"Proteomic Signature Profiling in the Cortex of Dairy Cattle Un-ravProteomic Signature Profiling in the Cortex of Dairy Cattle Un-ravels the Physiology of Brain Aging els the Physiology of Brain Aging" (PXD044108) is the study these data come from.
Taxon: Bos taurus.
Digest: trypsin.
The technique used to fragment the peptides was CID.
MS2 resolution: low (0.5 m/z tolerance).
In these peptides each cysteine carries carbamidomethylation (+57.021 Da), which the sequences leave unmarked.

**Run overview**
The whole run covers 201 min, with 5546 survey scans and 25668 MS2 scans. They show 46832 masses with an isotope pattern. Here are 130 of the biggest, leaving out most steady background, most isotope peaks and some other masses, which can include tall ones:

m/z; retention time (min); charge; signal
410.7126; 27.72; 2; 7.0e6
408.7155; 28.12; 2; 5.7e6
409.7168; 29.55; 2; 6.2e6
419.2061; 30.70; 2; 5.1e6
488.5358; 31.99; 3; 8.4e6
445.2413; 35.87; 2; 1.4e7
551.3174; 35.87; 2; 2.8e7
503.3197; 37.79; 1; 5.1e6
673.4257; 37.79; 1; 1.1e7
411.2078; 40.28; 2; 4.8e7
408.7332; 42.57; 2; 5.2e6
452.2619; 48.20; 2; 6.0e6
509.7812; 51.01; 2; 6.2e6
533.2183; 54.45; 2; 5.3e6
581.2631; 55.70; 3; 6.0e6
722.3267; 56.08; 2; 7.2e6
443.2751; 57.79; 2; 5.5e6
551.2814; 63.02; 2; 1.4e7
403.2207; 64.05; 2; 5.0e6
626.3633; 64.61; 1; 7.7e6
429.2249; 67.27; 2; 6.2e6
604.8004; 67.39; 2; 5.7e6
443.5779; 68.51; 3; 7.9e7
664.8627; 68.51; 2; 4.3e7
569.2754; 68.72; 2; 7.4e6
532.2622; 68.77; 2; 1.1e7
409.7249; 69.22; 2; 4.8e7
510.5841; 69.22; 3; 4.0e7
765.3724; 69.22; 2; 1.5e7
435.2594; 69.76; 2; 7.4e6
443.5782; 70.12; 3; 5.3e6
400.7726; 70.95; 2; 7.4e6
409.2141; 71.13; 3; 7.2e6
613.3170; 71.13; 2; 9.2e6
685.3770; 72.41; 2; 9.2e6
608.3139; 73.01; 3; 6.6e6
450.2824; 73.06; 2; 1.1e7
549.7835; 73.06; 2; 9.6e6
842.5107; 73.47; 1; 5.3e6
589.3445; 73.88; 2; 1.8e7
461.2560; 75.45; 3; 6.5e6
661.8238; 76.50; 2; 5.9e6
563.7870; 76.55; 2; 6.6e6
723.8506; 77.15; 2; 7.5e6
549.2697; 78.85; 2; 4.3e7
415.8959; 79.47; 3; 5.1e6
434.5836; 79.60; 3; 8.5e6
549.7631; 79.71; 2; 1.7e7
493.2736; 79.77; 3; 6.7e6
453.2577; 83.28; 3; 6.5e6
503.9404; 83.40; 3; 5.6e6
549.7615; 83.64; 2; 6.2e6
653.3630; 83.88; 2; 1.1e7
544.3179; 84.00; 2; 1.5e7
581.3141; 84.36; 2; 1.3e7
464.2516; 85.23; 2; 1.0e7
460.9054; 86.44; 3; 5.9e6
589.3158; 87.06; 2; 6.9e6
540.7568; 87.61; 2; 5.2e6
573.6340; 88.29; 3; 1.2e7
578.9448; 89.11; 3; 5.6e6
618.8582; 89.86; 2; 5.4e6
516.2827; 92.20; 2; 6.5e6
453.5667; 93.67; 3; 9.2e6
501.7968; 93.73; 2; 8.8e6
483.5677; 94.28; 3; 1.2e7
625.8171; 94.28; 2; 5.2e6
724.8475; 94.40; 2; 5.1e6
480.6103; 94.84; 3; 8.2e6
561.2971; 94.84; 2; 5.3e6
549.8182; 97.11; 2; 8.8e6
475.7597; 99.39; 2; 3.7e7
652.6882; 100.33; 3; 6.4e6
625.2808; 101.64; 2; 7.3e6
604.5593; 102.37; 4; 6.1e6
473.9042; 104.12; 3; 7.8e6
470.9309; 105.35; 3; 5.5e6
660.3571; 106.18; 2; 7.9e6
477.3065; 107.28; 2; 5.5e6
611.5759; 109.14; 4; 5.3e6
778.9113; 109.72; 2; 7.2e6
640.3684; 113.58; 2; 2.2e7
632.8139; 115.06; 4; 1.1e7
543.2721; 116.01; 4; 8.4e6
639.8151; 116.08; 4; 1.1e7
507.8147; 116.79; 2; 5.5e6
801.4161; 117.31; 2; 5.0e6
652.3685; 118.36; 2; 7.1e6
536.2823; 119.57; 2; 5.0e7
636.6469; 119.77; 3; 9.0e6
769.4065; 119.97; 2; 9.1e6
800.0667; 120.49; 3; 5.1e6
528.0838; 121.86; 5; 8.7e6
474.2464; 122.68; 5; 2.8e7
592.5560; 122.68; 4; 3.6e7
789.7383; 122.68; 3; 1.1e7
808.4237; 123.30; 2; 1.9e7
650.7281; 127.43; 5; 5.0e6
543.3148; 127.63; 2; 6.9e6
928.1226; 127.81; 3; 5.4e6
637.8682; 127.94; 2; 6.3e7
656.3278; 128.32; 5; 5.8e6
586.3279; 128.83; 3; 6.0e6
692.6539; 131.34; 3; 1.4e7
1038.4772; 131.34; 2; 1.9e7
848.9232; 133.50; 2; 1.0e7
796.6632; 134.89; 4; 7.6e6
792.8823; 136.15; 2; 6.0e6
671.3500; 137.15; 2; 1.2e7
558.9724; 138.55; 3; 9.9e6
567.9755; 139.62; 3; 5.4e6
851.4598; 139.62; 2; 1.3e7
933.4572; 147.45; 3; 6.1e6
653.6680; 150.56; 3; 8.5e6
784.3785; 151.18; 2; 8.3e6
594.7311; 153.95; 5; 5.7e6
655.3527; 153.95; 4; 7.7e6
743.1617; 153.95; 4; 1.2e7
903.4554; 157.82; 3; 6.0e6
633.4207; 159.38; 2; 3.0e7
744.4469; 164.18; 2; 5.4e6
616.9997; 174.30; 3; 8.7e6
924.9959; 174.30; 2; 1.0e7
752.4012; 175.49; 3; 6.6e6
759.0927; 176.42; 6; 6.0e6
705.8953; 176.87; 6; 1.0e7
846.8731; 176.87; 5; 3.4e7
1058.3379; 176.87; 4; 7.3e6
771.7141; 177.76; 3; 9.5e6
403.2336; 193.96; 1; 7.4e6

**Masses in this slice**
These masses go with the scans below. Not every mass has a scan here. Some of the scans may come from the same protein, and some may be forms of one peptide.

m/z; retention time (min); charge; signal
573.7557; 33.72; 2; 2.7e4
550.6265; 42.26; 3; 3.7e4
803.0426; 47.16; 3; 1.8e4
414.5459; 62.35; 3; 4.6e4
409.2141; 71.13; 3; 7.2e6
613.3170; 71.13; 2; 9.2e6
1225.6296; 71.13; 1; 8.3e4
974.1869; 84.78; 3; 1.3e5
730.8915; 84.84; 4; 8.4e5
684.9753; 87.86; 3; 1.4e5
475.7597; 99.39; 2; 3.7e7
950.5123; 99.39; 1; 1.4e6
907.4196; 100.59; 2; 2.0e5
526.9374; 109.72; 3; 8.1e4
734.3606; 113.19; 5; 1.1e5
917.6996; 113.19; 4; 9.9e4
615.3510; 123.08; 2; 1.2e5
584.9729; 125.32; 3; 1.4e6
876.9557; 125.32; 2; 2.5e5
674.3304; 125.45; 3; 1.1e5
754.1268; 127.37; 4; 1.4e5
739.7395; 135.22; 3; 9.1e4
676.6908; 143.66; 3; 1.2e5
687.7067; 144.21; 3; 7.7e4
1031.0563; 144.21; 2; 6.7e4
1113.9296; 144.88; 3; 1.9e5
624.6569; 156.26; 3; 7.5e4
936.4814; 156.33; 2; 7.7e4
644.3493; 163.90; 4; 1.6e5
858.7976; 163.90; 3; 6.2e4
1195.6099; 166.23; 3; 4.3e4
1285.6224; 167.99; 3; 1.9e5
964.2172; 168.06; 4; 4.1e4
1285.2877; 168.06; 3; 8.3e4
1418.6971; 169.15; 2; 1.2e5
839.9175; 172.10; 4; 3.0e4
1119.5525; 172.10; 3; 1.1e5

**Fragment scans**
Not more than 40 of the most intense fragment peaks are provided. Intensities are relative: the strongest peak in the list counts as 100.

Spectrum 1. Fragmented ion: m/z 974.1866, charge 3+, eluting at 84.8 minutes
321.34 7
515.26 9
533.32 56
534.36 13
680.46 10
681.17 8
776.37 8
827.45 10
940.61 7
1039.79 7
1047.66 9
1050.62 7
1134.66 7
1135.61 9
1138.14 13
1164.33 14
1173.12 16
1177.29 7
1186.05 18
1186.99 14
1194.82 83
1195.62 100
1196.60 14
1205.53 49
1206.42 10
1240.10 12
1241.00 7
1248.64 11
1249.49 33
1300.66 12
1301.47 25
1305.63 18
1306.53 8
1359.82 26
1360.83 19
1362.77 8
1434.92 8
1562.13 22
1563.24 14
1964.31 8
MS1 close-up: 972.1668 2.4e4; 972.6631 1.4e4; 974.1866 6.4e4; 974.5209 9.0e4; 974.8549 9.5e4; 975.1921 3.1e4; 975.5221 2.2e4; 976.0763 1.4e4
Annotated peaks: 321.34 [y3], 515.26 [y5-H2O], 533.32 [y5], 534.36 [y5 isotope], 680.46 [y13 2+], 776.37 [y7], 940.61 [y26 3+], 1047.66 [y10], 1134.66 [y11], 1186.05 [b22-H2O 2+ or b22-NH3 2+], 1194.82 [b22 2+], 1205.53 [y22 2+], 1248.64 [y23 2+], 1300.66 [b24 2+], 1305.63 [y24 2+], 1359.82 [y13], 1360.83 [y13 isotope], 1562.13 [b14], 1563.24 [b14 isotope]
Plausible peptides:
#1 TPILSPQRPLTTQQPQSGTLKDPDSSK, probability 0.90
From: Synapsin-2 (SYN2, A0AAA9SUQ0)

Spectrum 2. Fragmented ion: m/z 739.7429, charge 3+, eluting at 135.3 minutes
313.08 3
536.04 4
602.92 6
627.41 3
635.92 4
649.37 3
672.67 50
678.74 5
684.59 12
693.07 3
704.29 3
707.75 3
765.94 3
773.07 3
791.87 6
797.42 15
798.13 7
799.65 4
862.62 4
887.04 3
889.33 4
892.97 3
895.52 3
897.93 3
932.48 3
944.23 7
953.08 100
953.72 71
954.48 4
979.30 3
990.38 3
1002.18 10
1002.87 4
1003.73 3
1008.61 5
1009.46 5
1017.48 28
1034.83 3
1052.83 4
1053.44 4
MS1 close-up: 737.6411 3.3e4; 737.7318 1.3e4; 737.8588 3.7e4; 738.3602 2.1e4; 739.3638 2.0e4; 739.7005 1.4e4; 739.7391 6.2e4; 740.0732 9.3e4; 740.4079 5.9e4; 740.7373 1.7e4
Annotated peaks: 313.08 [b3], 602.92 [y11 2+], 672.67 [y18-H2O 3+], 684.59 [y12 2+], 797.42 [y14 2+], 862.62 [y7], 953.08 [y17 2+], 990.38 [y9], 1017.48 [y18 2+], 1052.83 [y19 2+]
Plausible peptides:
#1 IAQPTLLLYVDAGPETMTKR, probability 0.90
From: Adenylate kinase isoenzyme 1 (AK1, P00570)

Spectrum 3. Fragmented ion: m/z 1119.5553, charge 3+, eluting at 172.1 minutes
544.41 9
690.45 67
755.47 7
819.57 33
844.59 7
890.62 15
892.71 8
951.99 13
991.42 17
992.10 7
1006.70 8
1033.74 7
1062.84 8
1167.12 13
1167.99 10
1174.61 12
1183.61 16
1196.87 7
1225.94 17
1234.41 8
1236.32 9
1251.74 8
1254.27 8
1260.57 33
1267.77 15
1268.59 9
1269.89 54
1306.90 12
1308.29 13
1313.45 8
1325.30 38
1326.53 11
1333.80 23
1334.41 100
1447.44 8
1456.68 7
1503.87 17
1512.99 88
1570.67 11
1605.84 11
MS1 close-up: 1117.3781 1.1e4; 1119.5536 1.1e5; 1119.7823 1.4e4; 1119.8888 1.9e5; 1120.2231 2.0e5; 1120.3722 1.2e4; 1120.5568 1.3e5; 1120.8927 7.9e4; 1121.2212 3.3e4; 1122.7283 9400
Annotated peaks: 690.45 [y6], 819.57 [y7], 890.62 [y8], 892.71 [b16-H2O 2+], 951.99 [b17 2+], 991.42 [y9], 1033.74 [b8], 1062.84 [y10], 1174.61 [b21-H2O 2+], 1183.61 [b21 2+], 1234.41 [b22 2+], 1260.57 [b23-H2O 2+], 1269.89 [b23 2+], 1325.30 [b24-H2O 2+], 1334.41 [b24 2+], 1447.44 [b26-H2O 2+], 1456.68 [b26 2+], 1503.87 [b27-H2O 2+], 1512.99 [b27 2+], 1570.67 [b28 2+], 1605.84 [b29 2+]
Plausible peptides:
#1 VENHYDFQDIASVVALTQTYATAEPFIDAK, probability 0.90
From: Synapsin-2 (SYN2, A0AAA9SUQ0)

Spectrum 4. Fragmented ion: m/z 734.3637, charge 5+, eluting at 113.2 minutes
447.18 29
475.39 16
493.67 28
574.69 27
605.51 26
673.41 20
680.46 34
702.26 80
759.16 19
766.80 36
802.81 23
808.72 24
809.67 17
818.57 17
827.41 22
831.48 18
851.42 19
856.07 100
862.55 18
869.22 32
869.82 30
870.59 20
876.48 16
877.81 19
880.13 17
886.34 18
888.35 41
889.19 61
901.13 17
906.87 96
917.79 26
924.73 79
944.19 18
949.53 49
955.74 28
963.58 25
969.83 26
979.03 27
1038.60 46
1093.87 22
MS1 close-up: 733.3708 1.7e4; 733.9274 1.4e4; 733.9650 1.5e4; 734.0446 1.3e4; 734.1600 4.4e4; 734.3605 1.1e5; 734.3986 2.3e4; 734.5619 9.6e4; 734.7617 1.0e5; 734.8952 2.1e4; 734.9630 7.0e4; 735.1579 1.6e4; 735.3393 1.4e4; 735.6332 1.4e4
Annotated peaks: 475.39 [y8 2+], 605.51 [y5], 702.26 [b18 3+], 856.07 [y21 3+], 862.55 [y7], 889.19 [y22 3+], 924.73 [b16 2+], 949.53 [y8], 1093.87 [b28 3+]
Plausible peptides:
#1 NRDVEMGNSVIEENEMKKPYQLISQESEIEK picked at isotope +1, probability 0.50
#2 N(deam)RDVEMGNSVIEENEMKKPYQLISQESEIEK, probability 0.20
#3 NRDVEMGN(deam)SVIEENEMKKPYQLISQESEIEK, probability 0.10
From: Excitatory amino acid transporter 1 (SLC1A3, P46411)

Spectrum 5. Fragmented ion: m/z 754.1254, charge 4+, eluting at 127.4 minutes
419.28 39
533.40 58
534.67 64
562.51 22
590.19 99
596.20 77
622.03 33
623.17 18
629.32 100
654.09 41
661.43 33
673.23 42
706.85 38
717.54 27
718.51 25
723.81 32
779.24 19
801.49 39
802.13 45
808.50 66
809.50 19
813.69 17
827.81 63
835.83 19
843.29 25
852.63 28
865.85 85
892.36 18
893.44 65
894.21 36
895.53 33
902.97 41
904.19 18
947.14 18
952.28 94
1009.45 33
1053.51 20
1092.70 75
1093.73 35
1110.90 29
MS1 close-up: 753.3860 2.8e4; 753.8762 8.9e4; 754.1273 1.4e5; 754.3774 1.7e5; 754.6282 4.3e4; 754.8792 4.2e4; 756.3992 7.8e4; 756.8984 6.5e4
Annotated peaks: 419.28 [y3], 533.40 [y4], 661.43 [y5], 706.85 [y13 2+], 802.13 [b14 2+], 808.50 [y6], 809.50 [y6 isotope], 852.63 [b15 2+], 865.85 [b24 3+], 895.53 [y7], 902.97 [b16 2+], 1009.45 [b19 2+], 1053.51 [y9]
Plausible peptides:
#1 HQ(deam)FRPSFPASSPYVTTVGGTSFQNPFR, probability 0.35
#2 HQFR(cit)PSFPASSPYVTTVGGTSFQNPFR, probability 0.25
#3 HQFRPSFPASSPYVTTVGGTSFQNPFR picked at isotope +1, probability 0.25
From: Tripeptidyl-peptidase 1 (TPP1, Q0V8B6)

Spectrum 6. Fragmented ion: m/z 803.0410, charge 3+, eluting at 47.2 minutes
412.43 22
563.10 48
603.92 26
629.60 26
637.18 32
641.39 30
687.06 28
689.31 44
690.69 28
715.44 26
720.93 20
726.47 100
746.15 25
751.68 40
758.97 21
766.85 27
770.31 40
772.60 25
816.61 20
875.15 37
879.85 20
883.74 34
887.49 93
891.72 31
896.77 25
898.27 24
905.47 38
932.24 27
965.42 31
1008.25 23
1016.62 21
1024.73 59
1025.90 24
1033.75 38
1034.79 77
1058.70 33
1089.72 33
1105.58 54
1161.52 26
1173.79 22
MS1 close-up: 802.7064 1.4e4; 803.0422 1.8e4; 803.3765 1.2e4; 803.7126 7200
Annotated peaks: 641.39 [b5], 687.06 [b11 2+], 689.31 [y7], 751.68 [b12 2+], 883.74 [y16 2+], 898.27 [b7], 905.47 [y9], 1008.25 [b18-H2O 2+], 1033.75 [y18 2+], 1058.70 [b8], 1105.58 [y11], 1173.79 [b9]
Plausible peptides:
#1 VLQHYQECDKAEESGSGNVQK picked at isotope +1, probability 0.40
#2 VLQHYQ(deam)ECDKAEESGSGNVQK, probability 0.40
From: Mitochondrial carrier homolog 2 (MTCH2, Q9N285), if the peptide is right

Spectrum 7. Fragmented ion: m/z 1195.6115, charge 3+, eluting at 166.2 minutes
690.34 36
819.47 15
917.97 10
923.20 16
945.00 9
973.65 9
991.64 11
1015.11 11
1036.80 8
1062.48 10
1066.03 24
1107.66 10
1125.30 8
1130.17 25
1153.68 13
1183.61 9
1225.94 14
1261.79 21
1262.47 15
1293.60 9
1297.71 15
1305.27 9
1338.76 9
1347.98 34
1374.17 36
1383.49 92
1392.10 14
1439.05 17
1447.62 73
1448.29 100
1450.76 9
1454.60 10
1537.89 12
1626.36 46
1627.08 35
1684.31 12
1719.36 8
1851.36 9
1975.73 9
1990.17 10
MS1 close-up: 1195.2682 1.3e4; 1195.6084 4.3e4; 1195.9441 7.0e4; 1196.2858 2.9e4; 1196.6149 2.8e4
Annotated peaks: 690.34 [y6], 819.47 [y7], 923.20 [b16 2+], 973.65 [y9-H2O], 991.64 [y9], 1015.11 [b18 2+], 1062.48 [y10], 1066.03 [b19 2+], 1153.68 [y22-H2O 2+], 1261.79 [b22 2+], 1338.76 [b24-H2O 2+], 1347.98 [b24 2+], 1374.17 [b25-H2O 2+], 1383.49 [b25 2+], 1447.62 [b26 2+], 1454.60 [y13], 1537.89 [y14-H2O], 1626.36 [b29 2+], 1684.31 [b30 2+], 1719.36 [b31 2+]
Plausible peptides:
#1 VKVENHYDFQDIASVVALTQTYATAEPFIDAK picked at isotope +1, probability 0.45
#2 VKVEN(deam)HYDFQDIASVVALTQTYATAEPFIDAK, probability 0.25
#3 VKVENHYDFQ(deam)DIASVVALTQTYATAEPFIDAK, probability 0.05
From: Synapsin-2 (SYN2, A0AAA9SUQ0), if the peptide is right

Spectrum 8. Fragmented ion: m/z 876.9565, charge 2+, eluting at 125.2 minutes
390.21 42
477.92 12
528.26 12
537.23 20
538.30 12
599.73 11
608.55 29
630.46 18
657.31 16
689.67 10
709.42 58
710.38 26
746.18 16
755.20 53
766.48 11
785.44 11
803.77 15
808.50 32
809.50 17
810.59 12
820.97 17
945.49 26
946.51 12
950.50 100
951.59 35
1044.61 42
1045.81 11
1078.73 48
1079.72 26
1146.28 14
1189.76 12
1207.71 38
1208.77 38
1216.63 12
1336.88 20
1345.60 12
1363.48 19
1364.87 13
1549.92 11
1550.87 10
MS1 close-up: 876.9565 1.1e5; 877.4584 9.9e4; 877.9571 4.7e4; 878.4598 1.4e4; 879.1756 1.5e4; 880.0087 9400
Annotated peaks: 390.21 [y3], 528.26 [b5-H2O], 537.23 [y4], 608.55 [y5], 657.31 [b6-H2O], 709.42 [y6], 710.38 [y6 isotope], 746.18 [y14-H2O 2+], 755.20 [y14 2+], 785.44 [b7-H2O], 808.50 [y7], 809.50 [y7 isotope], 945.49 [b9], 946.51 [b9 isotope], 950.50 [y9], 951.59 [y9 isotope], 1044.61 [b10], 1045.81 [b10 isotope], 1078.73 [y10], 1079.72 [y10 isotope], 1189.76 [y11-H2O], 1207.71 [y11], 1216.63 [b12], 1336.88 [y12], 1345.60 [b13-H2O], 1549.92 [b14], 1550.87 [b14 isotope]
Plausible peptides:
#1 MLTAEEKAAVTAFWGK, probability 0.99
From: Hemoglobin subunit beta (HBB, P02070) (or a close relative)

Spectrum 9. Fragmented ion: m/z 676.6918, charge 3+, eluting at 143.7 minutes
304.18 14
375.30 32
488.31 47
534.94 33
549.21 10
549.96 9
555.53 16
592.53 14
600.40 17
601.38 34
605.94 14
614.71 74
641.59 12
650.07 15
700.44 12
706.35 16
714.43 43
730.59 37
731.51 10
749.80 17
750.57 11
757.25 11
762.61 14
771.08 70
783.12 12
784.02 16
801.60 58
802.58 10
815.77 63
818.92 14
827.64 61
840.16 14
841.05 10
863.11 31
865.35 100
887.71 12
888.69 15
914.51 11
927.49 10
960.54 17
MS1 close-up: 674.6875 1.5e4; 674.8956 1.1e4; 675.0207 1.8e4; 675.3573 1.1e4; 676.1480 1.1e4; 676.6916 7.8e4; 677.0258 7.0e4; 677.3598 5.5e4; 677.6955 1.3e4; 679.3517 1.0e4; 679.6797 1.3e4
Annotated peaks: 304.18 [y2], 375.30 [y3], 488.31 [y4], 534.94 [y10 2+], 555.53 [b4], 601.38 [y5], 614.71 [b10 2+], 650.07 [b11 2+], 714.43 [b12 2+], 730.59 [y6], 731.51 [y6 isotope], 771.08 [b13 2+], 801.60 [y7], 802.58 [y7 isotope], 827.64 [b14 2+], 863.11 [b15 2+], 914.51 [y8], 927.49 [b16 2+ or y16-H2O 2+], 960.54 [b7]
Plausible peptides:
#1 RWLVMCNPGLAEIIAER, probability 0.99
From: Glycogen phosphorylase, muscle form (PYGM, P79334)

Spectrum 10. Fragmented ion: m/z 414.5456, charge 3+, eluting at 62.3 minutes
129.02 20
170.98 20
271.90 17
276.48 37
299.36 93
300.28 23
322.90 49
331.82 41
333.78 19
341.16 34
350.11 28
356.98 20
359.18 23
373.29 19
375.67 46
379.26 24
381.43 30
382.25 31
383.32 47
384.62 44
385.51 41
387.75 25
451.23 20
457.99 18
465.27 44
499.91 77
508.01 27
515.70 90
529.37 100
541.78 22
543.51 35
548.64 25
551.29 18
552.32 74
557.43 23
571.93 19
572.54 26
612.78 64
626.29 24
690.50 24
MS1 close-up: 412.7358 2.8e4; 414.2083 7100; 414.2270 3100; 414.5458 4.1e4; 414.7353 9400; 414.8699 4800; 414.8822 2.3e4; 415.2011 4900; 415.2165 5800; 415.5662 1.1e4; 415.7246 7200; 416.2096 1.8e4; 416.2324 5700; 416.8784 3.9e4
Annotated peaks: 350.11 [y6 2+], 451.23 [y8 2+], 465.27 [y4], 508.01 [y9 2+], 543.51 [b5], 548.64 [b10 2+ or y10-H2O 2+], 552.32 [y5], 557.43 [y10 2+], 690.50 [b6]
Plausible peptides:
#1 KVLDSFSNGM(ox)K, probability 0.99
From: Hemoglobin subunit beta (HBB, P02070) (or a close relative)

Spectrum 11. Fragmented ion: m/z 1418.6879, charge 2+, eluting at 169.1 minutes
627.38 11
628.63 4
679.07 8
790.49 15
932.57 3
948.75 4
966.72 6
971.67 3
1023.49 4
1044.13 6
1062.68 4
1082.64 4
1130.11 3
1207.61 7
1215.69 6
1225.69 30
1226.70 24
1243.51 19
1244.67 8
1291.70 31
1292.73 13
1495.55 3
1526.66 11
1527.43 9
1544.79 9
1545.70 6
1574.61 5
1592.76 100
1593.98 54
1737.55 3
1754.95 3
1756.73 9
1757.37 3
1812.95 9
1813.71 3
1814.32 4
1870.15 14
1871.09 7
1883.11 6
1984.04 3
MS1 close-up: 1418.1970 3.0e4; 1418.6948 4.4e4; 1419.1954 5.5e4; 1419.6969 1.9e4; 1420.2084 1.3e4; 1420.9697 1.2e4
Annotated peaks: 627.38 [y5], 790.49 [y6], 948.75 [b9-H2O], 966.72 [b9], 1023.49 [b10], 1062.68 [b11-H2O], 1215.69 [a12], 1225.69 [b12-H2O], 1226.70 [b12-H2O isotope], 1243.51 [b12], 1244.67 [b12 isotope], 1291.70 [y10], 1292.73 [y10 isotope], 1526.66 [b15-H2O], 1544.79 [b15], 1545.70 [b15 isotope], 1592.76 [y13], 1754.95 [b17], 1812.95 [y15], 1870.15 [y16], 1871.09 [y16 isotope], 1883.11 [b18]
Plausible peptides:
#1 VGSIEYFGLGGYPGFPLQYYPYYGK picked at isotope +1, probability 0.80
#2 VGSIEYFGLGGYPGFPLQ(deam)YYPYYGK, probability 0.10
From: Sodium/potassium-transporting ATPase subunit beta (ATP1B1, G3MWR4)

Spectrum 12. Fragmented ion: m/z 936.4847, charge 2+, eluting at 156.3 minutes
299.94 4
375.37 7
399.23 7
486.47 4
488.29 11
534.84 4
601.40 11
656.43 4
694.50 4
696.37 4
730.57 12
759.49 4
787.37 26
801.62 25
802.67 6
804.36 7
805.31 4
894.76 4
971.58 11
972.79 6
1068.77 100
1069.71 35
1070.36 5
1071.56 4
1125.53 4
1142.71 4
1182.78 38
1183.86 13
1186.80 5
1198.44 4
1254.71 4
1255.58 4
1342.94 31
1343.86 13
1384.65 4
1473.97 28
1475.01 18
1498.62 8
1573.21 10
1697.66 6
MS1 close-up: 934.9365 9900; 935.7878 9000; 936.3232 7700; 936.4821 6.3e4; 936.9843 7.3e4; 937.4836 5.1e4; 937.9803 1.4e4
Compared with scan 9, this peptide measures about 156.10 Da lighter. Recurring here: that scan's y3, y4, y5, y6, y7 and y10 2+. Moved by the same mass: scan 9's b4 to 399.23 (b3 here), b7 to 804.36 (b6 here).
Annotated peaks: 375.37 [y3], 399.23 [b3], 486.47 [y9 2+], 488.29 [y4], 534.84 [y10 2+], 601.40 [y5], 730.57 [y6], 787.37 [b6-NH3 or y14 2+], 801.62 [y7], 802.67 [y7 isotope], 804.36 [b6], 805.31 [b6 isotope], 971.58 [y9], 1068.77 [y10], 1069.71 [y10 isotope], 1125.53 [b10-NH3], 1142.71 [b10], 1182.78 [y11], 1183.86 [y11 isotope], 1254.71 [b11-NH3], 1342.94 [y12], 1343.86 [y12 isotope], 1384.65 [b12], 1473.97 [y13], 1475.01 [y13 isotope], 1573.21 [y14]
Plausible peptides:
#1 WLVMCNPGLAEIIAER, probability 0.99
From: Glycogen phosphorylase, muscle form (PYGM, P79334)

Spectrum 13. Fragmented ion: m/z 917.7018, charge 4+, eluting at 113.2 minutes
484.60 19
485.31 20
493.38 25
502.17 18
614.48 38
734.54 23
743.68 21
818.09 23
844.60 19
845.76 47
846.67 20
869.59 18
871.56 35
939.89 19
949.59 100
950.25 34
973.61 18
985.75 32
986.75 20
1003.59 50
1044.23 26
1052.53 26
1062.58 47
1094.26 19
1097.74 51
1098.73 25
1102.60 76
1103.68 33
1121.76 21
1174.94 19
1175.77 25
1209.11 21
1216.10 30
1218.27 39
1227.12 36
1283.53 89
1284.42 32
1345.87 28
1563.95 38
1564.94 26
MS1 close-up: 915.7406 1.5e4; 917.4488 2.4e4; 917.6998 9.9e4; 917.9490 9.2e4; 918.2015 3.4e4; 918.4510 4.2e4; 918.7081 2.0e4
Annotated peaks: 485.31 [b4], 614.48 [b5], 734.54 [y6], 844.60 [y7-H2O], 949.59 [y8], 1003.59 [b9], 1052.53 [b18 2+], 1062.58 [y9], 1097.74 [y18 2+], 1102.60 [b10], 1103.68 [b10 isotope], 1175.77 [y10], 1283.53 [y21 2+], 1563.95 [y13], 1564.94 [y13 isotope]
Plausible peptides:
#1 NRDVEMGNSVIEENEMKKPYQLISQESEIEK picked at isotope +1, probability 0.75
#2 NRDVEMGNSVIEEN(deam)EMKKPYQLISQESEIEK, probability 0.10
#3 NRDVEMGNSVIEENEMKKPYQ(deam)LISQESEIEK, probability 0.05
From: Excitatory amino acid transporter 1 (SLC1A3, P46411)

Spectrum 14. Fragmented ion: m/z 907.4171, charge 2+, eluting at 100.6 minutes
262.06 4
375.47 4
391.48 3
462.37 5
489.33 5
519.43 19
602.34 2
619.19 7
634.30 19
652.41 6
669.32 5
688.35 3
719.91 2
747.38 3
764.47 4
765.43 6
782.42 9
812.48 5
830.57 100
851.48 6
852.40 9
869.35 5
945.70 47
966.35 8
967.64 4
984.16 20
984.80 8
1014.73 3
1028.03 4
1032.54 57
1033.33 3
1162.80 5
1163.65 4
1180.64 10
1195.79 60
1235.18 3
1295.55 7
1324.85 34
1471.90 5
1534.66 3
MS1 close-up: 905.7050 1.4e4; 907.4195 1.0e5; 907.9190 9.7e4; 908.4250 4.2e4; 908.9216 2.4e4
Annotated peaks: 262.06 [y2], 375.47 [y3], 519.43 [y5], 602.34 [b5-NH3], 619.19 [b5], 634.30 [y6], 764.47 [b6-H2O], 765.43 [b6-NH3], 782.42 [b6], 812.48 [y8-H2O], 830.57 [y8], 851.48 [b7-H2O], 852.40 [b7-NH3], 869.35 [b7], 945.70 [y9], 966.35 [b8-H2O], 967.64 [b8-NH3], 984.16 [b8], 1014.73 [y10-H2O], 1032.54 [y10], 1162.80 [b10-H2O], 1180.64 [b10], 1195.79 [y11], 1295.55 [b11], 1324.85 [y12], 1471.90 [y13], 1534.66 [b14-H2O]
Plausible peptides:
#1 IDNFEYSDPVDGSISR, probability 0.99
From: Phosphoglucomutase-1 (PGM1, Q08DP0)

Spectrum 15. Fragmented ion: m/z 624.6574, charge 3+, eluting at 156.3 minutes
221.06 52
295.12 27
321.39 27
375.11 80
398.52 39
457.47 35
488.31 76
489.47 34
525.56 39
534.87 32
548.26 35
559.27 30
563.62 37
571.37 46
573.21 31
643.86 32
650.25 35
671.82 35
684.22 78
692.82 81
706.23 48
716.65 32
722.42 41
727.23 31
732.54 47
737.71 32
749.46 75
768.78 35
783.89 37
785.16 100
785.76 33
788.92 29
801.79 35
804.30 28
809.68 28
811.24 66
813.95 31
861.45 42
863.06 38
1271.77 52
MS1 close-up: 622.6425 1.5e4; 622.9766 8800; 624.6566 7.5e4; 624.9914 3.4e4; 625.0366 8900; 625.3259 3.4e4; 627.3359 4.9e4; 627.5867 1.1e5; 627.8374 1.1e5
Same neutral mass as scan 12, in a different charge state and at about the same time. The peaks in common include scan 12's b6, y3, y4 and y10 2+.
Annotated peaks: 375.11 [y3], 488.31 [y4], 489.47 [y4 isotope], 534.87 [y10 2+], 671.82 [y12 2+], 692.82 [b12 2+], 737.71 [y13 2+], 749.46 [b13 2+], 785.16 [b14 2+], 804.30 [b6], 1271.77 [b11]
Plausible peptides:
#1 WLVMCNPGLAEIIAER, probability 0.99
From: Glycogen phosphorylase, muscle form (PYGM, P79334)

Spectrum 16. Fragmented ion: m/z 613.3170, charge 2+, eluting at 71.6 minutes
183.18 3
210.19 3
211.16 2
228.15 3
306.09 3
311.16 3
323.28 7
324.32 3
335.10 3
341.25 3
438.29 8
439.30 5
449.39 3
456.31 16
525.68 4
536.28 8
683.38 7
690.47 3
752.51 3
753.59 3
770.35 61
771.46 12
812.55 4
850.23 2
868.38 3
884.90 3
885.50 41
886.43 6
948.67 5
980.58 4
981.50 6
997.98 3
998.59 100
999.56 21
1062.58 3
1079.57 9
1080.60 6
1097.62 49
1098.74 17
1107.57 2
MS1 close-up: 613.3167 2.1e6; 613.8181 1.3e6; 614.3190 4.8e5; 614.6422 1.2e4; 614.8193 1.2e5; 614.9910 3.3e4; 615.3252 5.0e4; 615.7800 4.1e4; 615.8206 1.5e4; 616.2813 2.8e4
Relative to scan 10, this peptide measures about 16.00 Da lighter. The peaks in common include scan 10's b6. Moved by the same mass: that scan's y4 to 449.39, y5 to 536.28.
Annotated peaks: 210.19 [b2-H2O], 211.16 [b2-NH3], 228.15 [b2], 323.28 [b3-H2O], 335.10 [y3], 341.25 [b3], 438.29 [b4-H2O], 449.39 [y4], 456.31 [b4], 536.28 [y5], 683.38 [y6], 690.47 [b6], 752.51 [y7-H2O], 770.35 [y7], 771.46 [y7 isotope], 868.38 [y8-NH3], 885.50 [y8], 886.43 [y8 isotope], 948.67 [b9], 980.58 [y9-H2O], 981.50 [y9-NH3], 998.59 [y9], 999.56 [y9 isotope], 1062.58 [b10-NH3], 1079.57 [b10], 1097.62 [y10], 1098.74 [y10 isotope]
Plausible peptides:
#1 KVLDSFSNGMK, probability 0.99
From: Hemoglobin subunit beta (HBB, P02070) (or a close relative)

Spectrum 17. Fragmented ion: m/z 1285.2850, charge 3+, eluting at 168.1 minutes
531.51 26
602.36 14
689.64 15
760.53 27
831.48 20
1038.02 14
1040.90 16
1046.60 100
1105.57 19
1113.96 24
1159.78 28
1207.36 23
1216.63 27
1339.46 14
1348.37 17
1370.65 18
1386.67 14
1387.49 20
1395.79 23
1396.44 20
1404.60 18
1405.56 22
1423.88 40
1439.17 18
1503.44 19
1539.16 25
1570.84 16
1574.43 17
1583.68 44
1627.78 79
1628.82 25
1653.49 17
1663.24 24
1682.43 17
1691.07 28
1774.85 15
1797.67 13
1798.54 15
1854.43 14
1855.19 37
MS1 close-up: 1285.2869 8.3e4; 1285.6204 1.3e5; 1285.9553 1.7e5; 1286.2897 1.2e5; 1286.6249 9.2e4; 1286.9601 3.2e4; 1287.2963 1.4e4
Annotated peaks: 531.51 [y5], 602.36 [y6], 689.64 [y7], 760.53 [y8], 831.48 [y9], 1040.90 [b20 2+], 1046.60 [y11], 1113.96 [b21 2+], 1159.78 [y12], 1207.36 [b23-H2O 2+], 1339.46 [b25-H2O 2+], 1348.37 [b25 2+], 1370.65 [b13], 1395.79 [b26-H2O 2+], 1404.60 [b26 2+], 1423.88 [y14], 1439.17 [b27-H2O 2+], 1503.44 [b28-H2O 2+], 1570.84 [y15], 1574.43 [b30-H2O 2+], 1583.68 [b30 2+], 1627.78 [y16], 1628.82 [y16 isotope], 1653.49 [b32-H2O 2+], 1691.07 [b33 2+], 1774.85 [y17], 1854.43 [b36 2+]
Plausible peptides:
#1 GVHQPFDVSAFNASYSDSGLFGFYTISQAASAGDVIK, probability 0.90
From: Cytochrome b-c1 complex subunit 2, mitochondrial (UQCRC2, P23004)

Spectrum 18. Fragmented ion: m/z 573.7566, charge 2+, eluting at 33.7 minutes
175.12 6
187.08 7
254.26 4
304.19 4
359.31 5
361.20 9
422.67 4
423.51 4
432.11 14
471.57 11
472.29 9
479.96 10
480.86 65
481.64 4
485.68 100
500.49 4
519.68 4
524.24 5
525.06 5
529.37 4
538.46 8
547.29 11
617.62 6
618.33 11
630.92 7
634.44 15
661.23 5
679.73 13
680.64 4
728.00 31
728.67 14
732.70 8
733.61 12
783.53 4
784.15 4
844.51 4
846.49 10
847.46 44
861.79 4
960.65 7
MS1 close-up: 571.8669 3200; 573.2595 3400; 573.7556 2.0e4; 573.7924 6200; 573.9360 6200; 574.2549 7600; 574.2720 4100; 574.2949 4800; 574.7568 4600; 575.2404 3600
Annotated peaks: 175.12 [y1], 187.08 [b2], 304.19 [y2], 361.20 [y3], 472.29 [y4-NH3], 480.86 [y8 2+], 529.37 [b5], 618.33 [y5], 847.46 [y7]
Plausible peptides:
#1 GELNN(deam)EQGER, probability 0.75
#2 GELN(deam)NEQGER, probability 0.20
From: Sodium/potassium-transporting ATPase subunit beta (ATP1B1, G3MWR4)

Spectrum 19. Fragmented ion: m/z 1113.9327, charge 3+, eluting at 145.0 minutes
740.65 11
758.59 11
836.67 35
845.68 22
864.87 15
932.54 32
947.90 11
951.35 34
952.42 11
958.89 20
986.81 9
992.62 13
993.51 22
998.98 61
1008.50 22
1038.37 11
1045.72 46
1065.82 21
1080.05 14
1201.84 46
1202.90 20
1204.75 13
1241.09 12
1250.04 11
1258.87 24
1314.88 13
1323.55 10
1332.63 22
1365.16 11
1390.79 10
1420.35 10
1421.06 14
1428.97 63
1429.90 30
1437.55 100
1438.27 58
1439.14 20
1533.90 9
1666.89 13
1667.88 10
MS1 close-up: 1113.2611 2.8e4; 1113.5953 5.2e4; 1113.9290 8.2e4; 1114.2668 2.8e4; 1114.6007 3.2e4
Annotated peaks: nothing assigned
Plausible peptides: no reliable match

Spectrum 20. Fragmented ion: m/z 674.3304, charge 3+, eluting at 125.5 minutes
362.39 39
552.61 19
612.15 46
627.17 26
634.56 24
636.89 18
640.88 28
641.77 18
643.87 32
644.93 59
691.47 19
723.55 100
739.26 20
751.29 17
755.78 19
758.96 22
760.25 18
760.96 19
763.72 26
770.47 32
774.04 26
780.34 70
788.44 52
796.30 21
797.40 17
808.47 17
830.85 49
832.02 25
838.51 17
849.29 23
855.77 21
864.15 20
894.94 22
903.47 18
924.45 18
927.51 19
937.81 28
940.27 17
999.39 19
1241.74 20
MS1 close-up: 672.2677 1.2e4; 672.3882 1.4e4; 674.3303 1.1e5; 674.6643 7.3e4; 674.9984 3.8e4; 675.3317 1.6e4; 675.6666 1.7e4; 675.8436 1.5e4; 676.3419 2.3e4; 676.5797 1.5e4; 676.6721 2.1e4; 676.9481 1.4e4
Annotated peaks: 362.39 [y7 2+], 612.15 [b10-H2O 2+], 640.88 [b11-H2O 2+], 643.87 [y12 2+], 723.55 [y7], 751.29 [y14 2+], 780.34 [y8], 864.15 [b7], 927.51 [y9], 937.81 [b17 2+]
Plausible peptides:
#1 DMLCSQEETFGPVAPVIK, probability 0.90
From: Succinate-semialdehyde dehydrogenase (ALDH5A1, A0AAA9TXM1)

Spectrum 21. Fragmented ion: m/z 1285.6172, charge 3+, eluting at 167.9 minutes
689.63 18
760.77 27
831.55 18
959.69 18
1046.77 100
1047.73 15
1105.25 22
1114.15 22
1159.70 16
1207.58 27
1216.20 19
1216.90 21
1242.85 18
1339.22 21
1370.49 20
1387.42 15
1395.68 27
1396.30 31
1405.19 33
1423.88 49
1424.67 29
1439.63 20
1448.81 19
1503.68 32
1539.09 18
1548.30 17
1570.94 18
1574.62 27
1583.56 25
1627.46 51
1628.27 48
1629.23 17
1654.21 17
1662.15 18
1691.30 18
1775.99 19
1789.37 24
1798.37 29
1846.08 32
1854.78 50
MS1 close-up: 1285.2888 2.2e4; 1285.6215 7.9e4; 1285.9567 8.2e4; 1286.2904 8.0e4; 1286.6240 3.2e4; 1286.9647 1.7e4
Annotated peaks: 689.63 [y7], 760.77 [y8], 831.55 [y9], 959.69 [y10], 1046.77 [y11], 1047.73 [y11 isotope], 1159.70 [y12], 1216.90 [b23 2+], 1242.85 [y24 2+ or y13-H2O], 1396.30 [b26-H2O 2+], 1405.19 [b26 2+], 1423.88 [y14], 1448.81 [b27 2+], 1548.30 [b29 2+], 1570.94 [y15], 1627.46 [b31 2+], 1654.21 [b32-H2O 2+], 1691.30 [b33 2+], 1798.37 [b35 2+], 1846.08 [b36-H2O 2+], 1854.78 [b36 2+]
Plausible peptides:
#1 GVHQPFDVSAFN(deam)ASYSDSGLFGFYTISQAASAGDVIK, probability 0.30
#2 GVHQ(deam)PFDVSAFNASYSDSGLFGFYTISQAASAGDVIK, probability 0.15
From: Cytochrome b-c1 complex subunit 2, mitochondrial (UQCRC2, P23004), if the peptide is right

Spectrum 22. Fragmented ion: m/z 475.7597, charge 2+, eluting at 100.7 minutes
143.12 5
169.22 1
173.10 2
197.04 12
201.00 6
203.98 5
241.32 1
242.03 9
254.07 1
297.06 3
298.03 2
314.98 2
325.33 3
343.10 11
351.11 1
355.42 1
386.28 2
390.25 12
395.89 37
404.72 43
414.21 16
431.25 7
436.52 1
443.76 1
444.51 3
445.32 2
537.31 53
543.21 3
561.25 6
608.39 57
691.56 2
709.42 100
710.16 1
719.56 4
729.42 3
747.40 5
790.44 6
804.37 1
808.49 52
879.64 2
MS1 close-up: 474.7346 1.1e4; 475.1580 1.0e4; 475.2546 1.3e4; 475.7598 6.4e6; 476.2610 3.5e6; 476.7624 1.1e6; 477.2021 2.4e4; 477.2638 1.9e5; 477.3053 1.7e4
Relative to scan 8, the neutral mass is about 802.39 Da lighter. The peaks in common include scan 8's y3, y4, y5, y6 and y7. Moved by the same mass: that scan's b9 to 143.12 (b2 here), b10 to 242.03 (b3 here), b12 to 414.21 (b5 here), b14 to 747.40 (b7 here).
Annotated peaks: 143.12 [b2], 242.03 [b3], 325.33 [b4-H2O], 343.10 [b4], 386.28 [a5], 390.25 [y3], 395.89 [y7-H2O 2+], 404.72 [y7 2+], 414.21 [b5], 431.25 [y8-H2O 2+], 537.31 [y4], 543.21 [b6-H2O], 561.25 [b6], 608.39 [y5], 709.42 [y6], 729.42 [b7-H2O], 747.40 [b7], 790.44 [y7-H2O], 808.49 [y7]
Plausible peptides:
#1 AAVTAFWGK, probability 0.99
From: Hemoglobin subunit beta (HBB, P02070) (or a close relative)

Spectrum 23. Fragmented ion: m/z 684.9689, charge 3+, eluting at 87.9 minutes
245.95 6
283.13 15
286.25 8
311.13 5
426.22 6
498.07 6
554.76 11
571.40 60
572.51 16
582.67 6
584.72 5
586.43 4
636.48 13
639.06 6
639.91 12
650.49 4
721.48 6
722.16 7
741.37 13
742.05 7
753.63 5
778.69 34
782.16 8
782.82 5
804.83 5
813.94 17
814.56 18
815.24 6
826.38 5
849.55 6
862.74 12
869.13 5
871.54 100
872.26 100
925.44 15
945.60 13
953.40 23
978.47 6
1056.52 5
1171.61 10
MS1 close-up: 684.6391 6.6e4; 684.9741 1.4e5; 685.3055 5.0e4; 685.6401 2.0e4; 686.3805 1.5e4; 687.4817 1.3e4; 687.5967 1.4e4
Annotated peaks: 283.13 [a2], 286.25 [y5 2+], 311.13 [b2], 426.22 [b3], 571.40 [y5], 572.51 [y5 isotope], 582.67 [y10 2+], 639.91 [y11 2+], 721.48 [y12 2+], 742.05 [b12 2+], 778.69 [y13 2+], 814.56 [y14 2+], 849.55 [y7], 872.26 [y15 2+], 953.40 [y16 2+], 978.47 [y8]
Plausible peptides:
#1 FYDAN(deam)YDGKEYDPVEAR, probability 0.60
#2 FYDANYDGKEYDPVEAR picked at isotope +1, probability 0.30
From: Microtubule-associated protein RP/EB family member 2 (MAPRE2, Q3SZP2)

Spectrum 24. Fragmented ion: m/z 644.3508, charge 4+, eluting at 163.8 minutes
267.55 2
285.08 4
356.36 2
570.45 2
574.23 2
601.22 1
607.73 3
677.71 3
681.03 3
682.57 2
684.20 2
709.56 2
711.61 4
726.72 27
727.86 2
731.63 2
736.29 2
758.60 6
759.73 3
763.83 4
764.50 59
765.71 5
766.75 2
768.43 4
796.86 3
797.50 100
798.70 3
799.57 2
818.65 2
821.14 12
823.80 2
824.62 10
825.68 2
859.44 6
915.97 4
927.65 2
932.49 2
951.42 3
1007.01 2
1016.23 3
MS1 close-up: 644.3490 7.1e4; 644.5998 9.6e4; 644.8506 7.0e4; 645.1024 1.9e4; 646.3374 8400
Annotated peaks: 285.08 [b3], 711.61 [y6], 726.72 [y19 3+], 764.50 [y20 3+], 797.50 [y21 3+], 821.14 [y22 3+], 824.62 [b15 2+], 932.49 [b17 2+]
Plausible peptides:
#1 NAVLFEAISLVTHHDSEPNLLVR, probability 0.99
From: AP-2 complex subunit alpha-2 (AP2A2, Q0VCK5)

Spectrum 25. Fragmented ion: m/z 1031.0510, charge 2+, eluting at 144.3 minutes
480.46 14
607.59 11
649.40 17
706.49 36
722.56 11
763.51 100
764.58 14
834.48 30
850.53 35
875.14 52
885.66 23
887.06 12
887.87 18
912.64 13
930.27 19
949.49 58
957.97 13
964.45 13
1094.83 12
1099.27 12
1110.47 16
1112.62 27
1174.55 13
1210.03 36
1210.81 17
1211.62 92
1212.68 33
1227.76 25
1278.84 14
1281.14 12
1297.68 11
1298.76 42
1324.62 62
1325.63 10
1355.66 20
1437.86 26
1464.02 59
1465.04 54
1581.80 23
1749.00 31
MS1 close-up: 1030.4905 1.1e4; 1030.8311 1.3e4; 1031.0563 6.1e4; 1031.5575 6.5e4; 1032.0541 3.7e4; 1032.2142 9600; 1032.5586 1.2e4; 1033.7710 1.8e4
Compared with scan 2, this peptide measures about 156.12 Da lighter. Shifted by that mass, divided by the ion's charge: scan 2's y7 to 706.49 (y6 here), y9 to 834.48 (y8 here), y17 2+ to 875.14 (y16 2+ here).
Annotated peaks: 480.46 [y4], 607.59 [b6-NH3], 706.49 [y6], 763.51 [y7], 764.58 [y7 isotope], 834.48 [y8], 850.53 [b8], 875.14 [y16 2+], 930.27 [y17-H2O 2+], 949.49 [y9], 1094.83 [b10-H2O], 1112.62 [b10], 1211.62 [y11], 1212.68 [y11 isotope], 1227.76 [b11], 1298.76 [b12], 1324.62 [y12], 1325.63 [y12 isotope], 1355.66 [b13], 1437.86 [y13], 1581.80 [b15], 1749.00 [y16]
Plausible peptides:
#1 IAQPTLLLYVDAGPETMTK, probability 0.99
From: Adenylate kinase isoenzyme 1 (AK1, P00570)

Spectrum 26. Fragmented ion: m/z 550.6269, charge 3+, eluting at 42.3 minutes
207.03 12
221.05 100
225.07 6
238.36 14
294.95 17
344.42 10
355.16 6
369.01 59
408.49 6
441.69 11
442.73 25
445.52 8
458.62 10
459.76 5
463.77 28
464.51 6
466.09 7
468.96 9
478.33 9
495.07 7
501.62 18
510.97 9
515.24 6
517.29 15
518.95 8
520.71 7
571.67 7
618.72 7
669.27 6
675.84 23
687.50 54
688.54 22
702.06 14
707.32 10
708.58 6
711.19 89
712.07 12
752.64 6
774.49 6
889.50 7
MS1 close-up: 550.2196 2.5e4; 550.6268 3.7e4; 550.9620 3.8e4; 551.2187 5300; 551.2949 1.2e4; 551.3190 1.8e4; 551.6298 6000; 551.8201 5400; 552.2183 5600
Annotated peaks: 344.42 [y7 2+], 408.49 [y8 2+], 515.24 [y5-H2O], 517.29 [y14 3+], 675.84 [y12 2+], 687.50 [y7], 688.54 [y7 isotope], 702.06 [y13-H2O 2+], 707.32 [b6], 711.19 [y13 2+]
Plausible peptides:
#1 TKAYQDQKPGTSGLR, probability 0.99
From: Phosphoglucomutase-1 (PGM1, Q08DP0)

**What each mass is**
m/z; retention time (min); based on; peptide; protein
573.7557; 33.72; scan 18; GELNN(deam)EQGER (site uncertain); ATP1B1
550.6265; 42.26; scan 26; TKAYQDQKPGTSGLR; PGM1
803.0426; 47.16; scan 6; VLQHYQECDKAEESGSGNVQK picked at isotope +1 (only a guess); MTCH2, if the peptide is right
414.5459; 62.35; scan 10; KVLDSFSNGM(ox)K; HBB (or a close relative)
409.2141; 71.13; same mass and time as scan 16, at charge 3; KVLDSFSNGMK; HBB (or a close relative)
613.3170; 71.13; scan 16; KVLDSFSNGMK; HBB (or a close relative)
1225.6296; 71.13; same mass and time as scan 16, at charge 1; KVLDSFSNGMK; HBB (or a close relative)
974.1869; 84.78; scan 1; TPILSPQRPLTTQQPQSGTLKDPDSSK; SYN2
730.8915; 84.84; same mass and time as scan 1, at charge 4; TPILSPQRPLTTQQPQSGTLKDPDSSK; SYN2
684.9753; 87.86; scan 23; FYDAN(deam)YDGKEYDPVEAR (uncertain); MAPRE2
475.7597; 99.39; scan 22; AAVTAFWGK; HBB (or a close relative)
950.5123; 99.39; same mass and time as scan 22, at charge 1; AAVTAFWGK; HBB (or a close relative)
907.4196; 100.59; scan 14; IDNFEYSDPVDGSISR; PGM1
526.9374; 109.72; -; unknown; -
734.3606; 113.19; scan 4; NRDVEMGNSVIEENEMKKPYQLISQESEIEK picked at isotope +1 (uncertain); SLC1A3
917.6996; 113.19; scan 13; NRDVEMGNSVIEENEMKKPYQLISQESEIEK picked at isotope +1 (modification uncertain); SLC1A3
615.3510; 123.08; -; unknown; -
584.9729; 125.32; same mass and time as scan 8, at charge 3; MLTAEEKAAVTAFWGK; HBB (or a close relative)
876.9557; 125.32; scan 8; MLTAEEKAAVTAFWGK; HBB (or a close relative)
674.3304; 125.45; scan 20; DMLCSQEETFGPVAPVIK; ALDH5A1
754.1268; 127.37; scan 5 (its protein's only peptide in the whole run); HQ(deam)FRPSFPASSPYVTTVGGTSFQNPFR (modification uncertain); TPP1 (rests on one peptide)
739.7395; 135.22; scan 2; IAQPTLLLYVDAGPETMTKR; AK1
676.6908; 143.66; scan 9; RWLVMCNPGLAEIIAER; PYGM
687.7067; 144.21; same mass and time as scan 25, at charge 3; IAQPTLLLYVDAGPETMTK; AK1
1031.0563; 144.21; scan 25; IAQPTLLLYVDAGPETMTK; AK1
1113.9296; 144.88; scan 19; unknown; -
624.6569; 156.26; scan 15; WLVMCNPGLAEIIAER; PYGM
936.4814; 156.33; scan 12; WLVMCNPGLAEIIAER; PYGM
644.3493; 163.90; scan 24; NAVLFEAISLVTHHDSEPNLLVR; AP2A2
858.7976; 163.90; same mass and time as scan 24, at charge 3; NAVLFEAISLVTHHDSEPNLLVR; AP2A2
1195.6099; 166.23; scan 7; VKVENHYDFQDIASVVALTQTYATAEPFIDAK picked at isotope +1 (only a guess); SYN2, if the peptide is right
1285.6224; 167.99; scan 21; GVHQPFDVSAFN(deam)ASYSDSGLFGFYTISQAASAGDVIK (only a guess); UQCRC2, if the peptide is right
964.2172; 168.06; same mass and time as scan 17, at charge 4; GVHQPFDVSAFNASYSDSGLFGFYTISQAASAGDVIK; UQCRC2
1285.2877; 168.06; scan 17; GVHQPFDVSAFNASYSDSGLFGFYTISQAASAGDVIK; UQCRC2
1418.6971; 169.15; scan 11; VGSIEYFGLGGYPGFPLQYYPYYGK picked at isotope +1 (uncertain); ATP1B1
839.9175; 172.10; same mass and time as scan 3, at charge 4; VENHYDFQDIASVVALTQTYATAEPFIDAK; SYN2
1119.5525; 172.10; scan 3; VENHYDFQDIASVVALTQTYATAEPFIDAK; SYN2

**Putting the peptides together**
- Scans 1 and 3: 2 peptides of Synapsin-2 (SYN2, A0AAA9SUQ0). These scans cover residues 285-314 and 424-450 of its 587 residues. Scan 7 may belong here too.
- Scans 2 and 25: 2 peptides of Adenylate kinase isoenzyme 1 (AK1, P00570). These scans cover residues 109-128 of its 194 residues.
- Scans 8, 10, 16 and 22: 3 peptides of Hemoglobin subunit beta (HBB, P02070). These scans cover residues 1-16 and 65-75 of its 145 residues.
- Scans 9, 12 and 15: 2 peptides of Glycogen phosphorylase, muscle form (PYGM, P79334). These scans cover residues 491-507 of its 842 residues.
- Scans 11 and 18: 2 peptides of Sodium/potassium-transporting ATPase subunit beta (ATP1B1, G3MWR4). These scans cover residues 137-146 and 224-248 of its 303 residues.
- Scans 14 and 26: 2 peptides of Phosphoglucomutase-1 (PGM1, Q08DP0). These scans cover residues 9-23 and 471-486 of its 562 residues.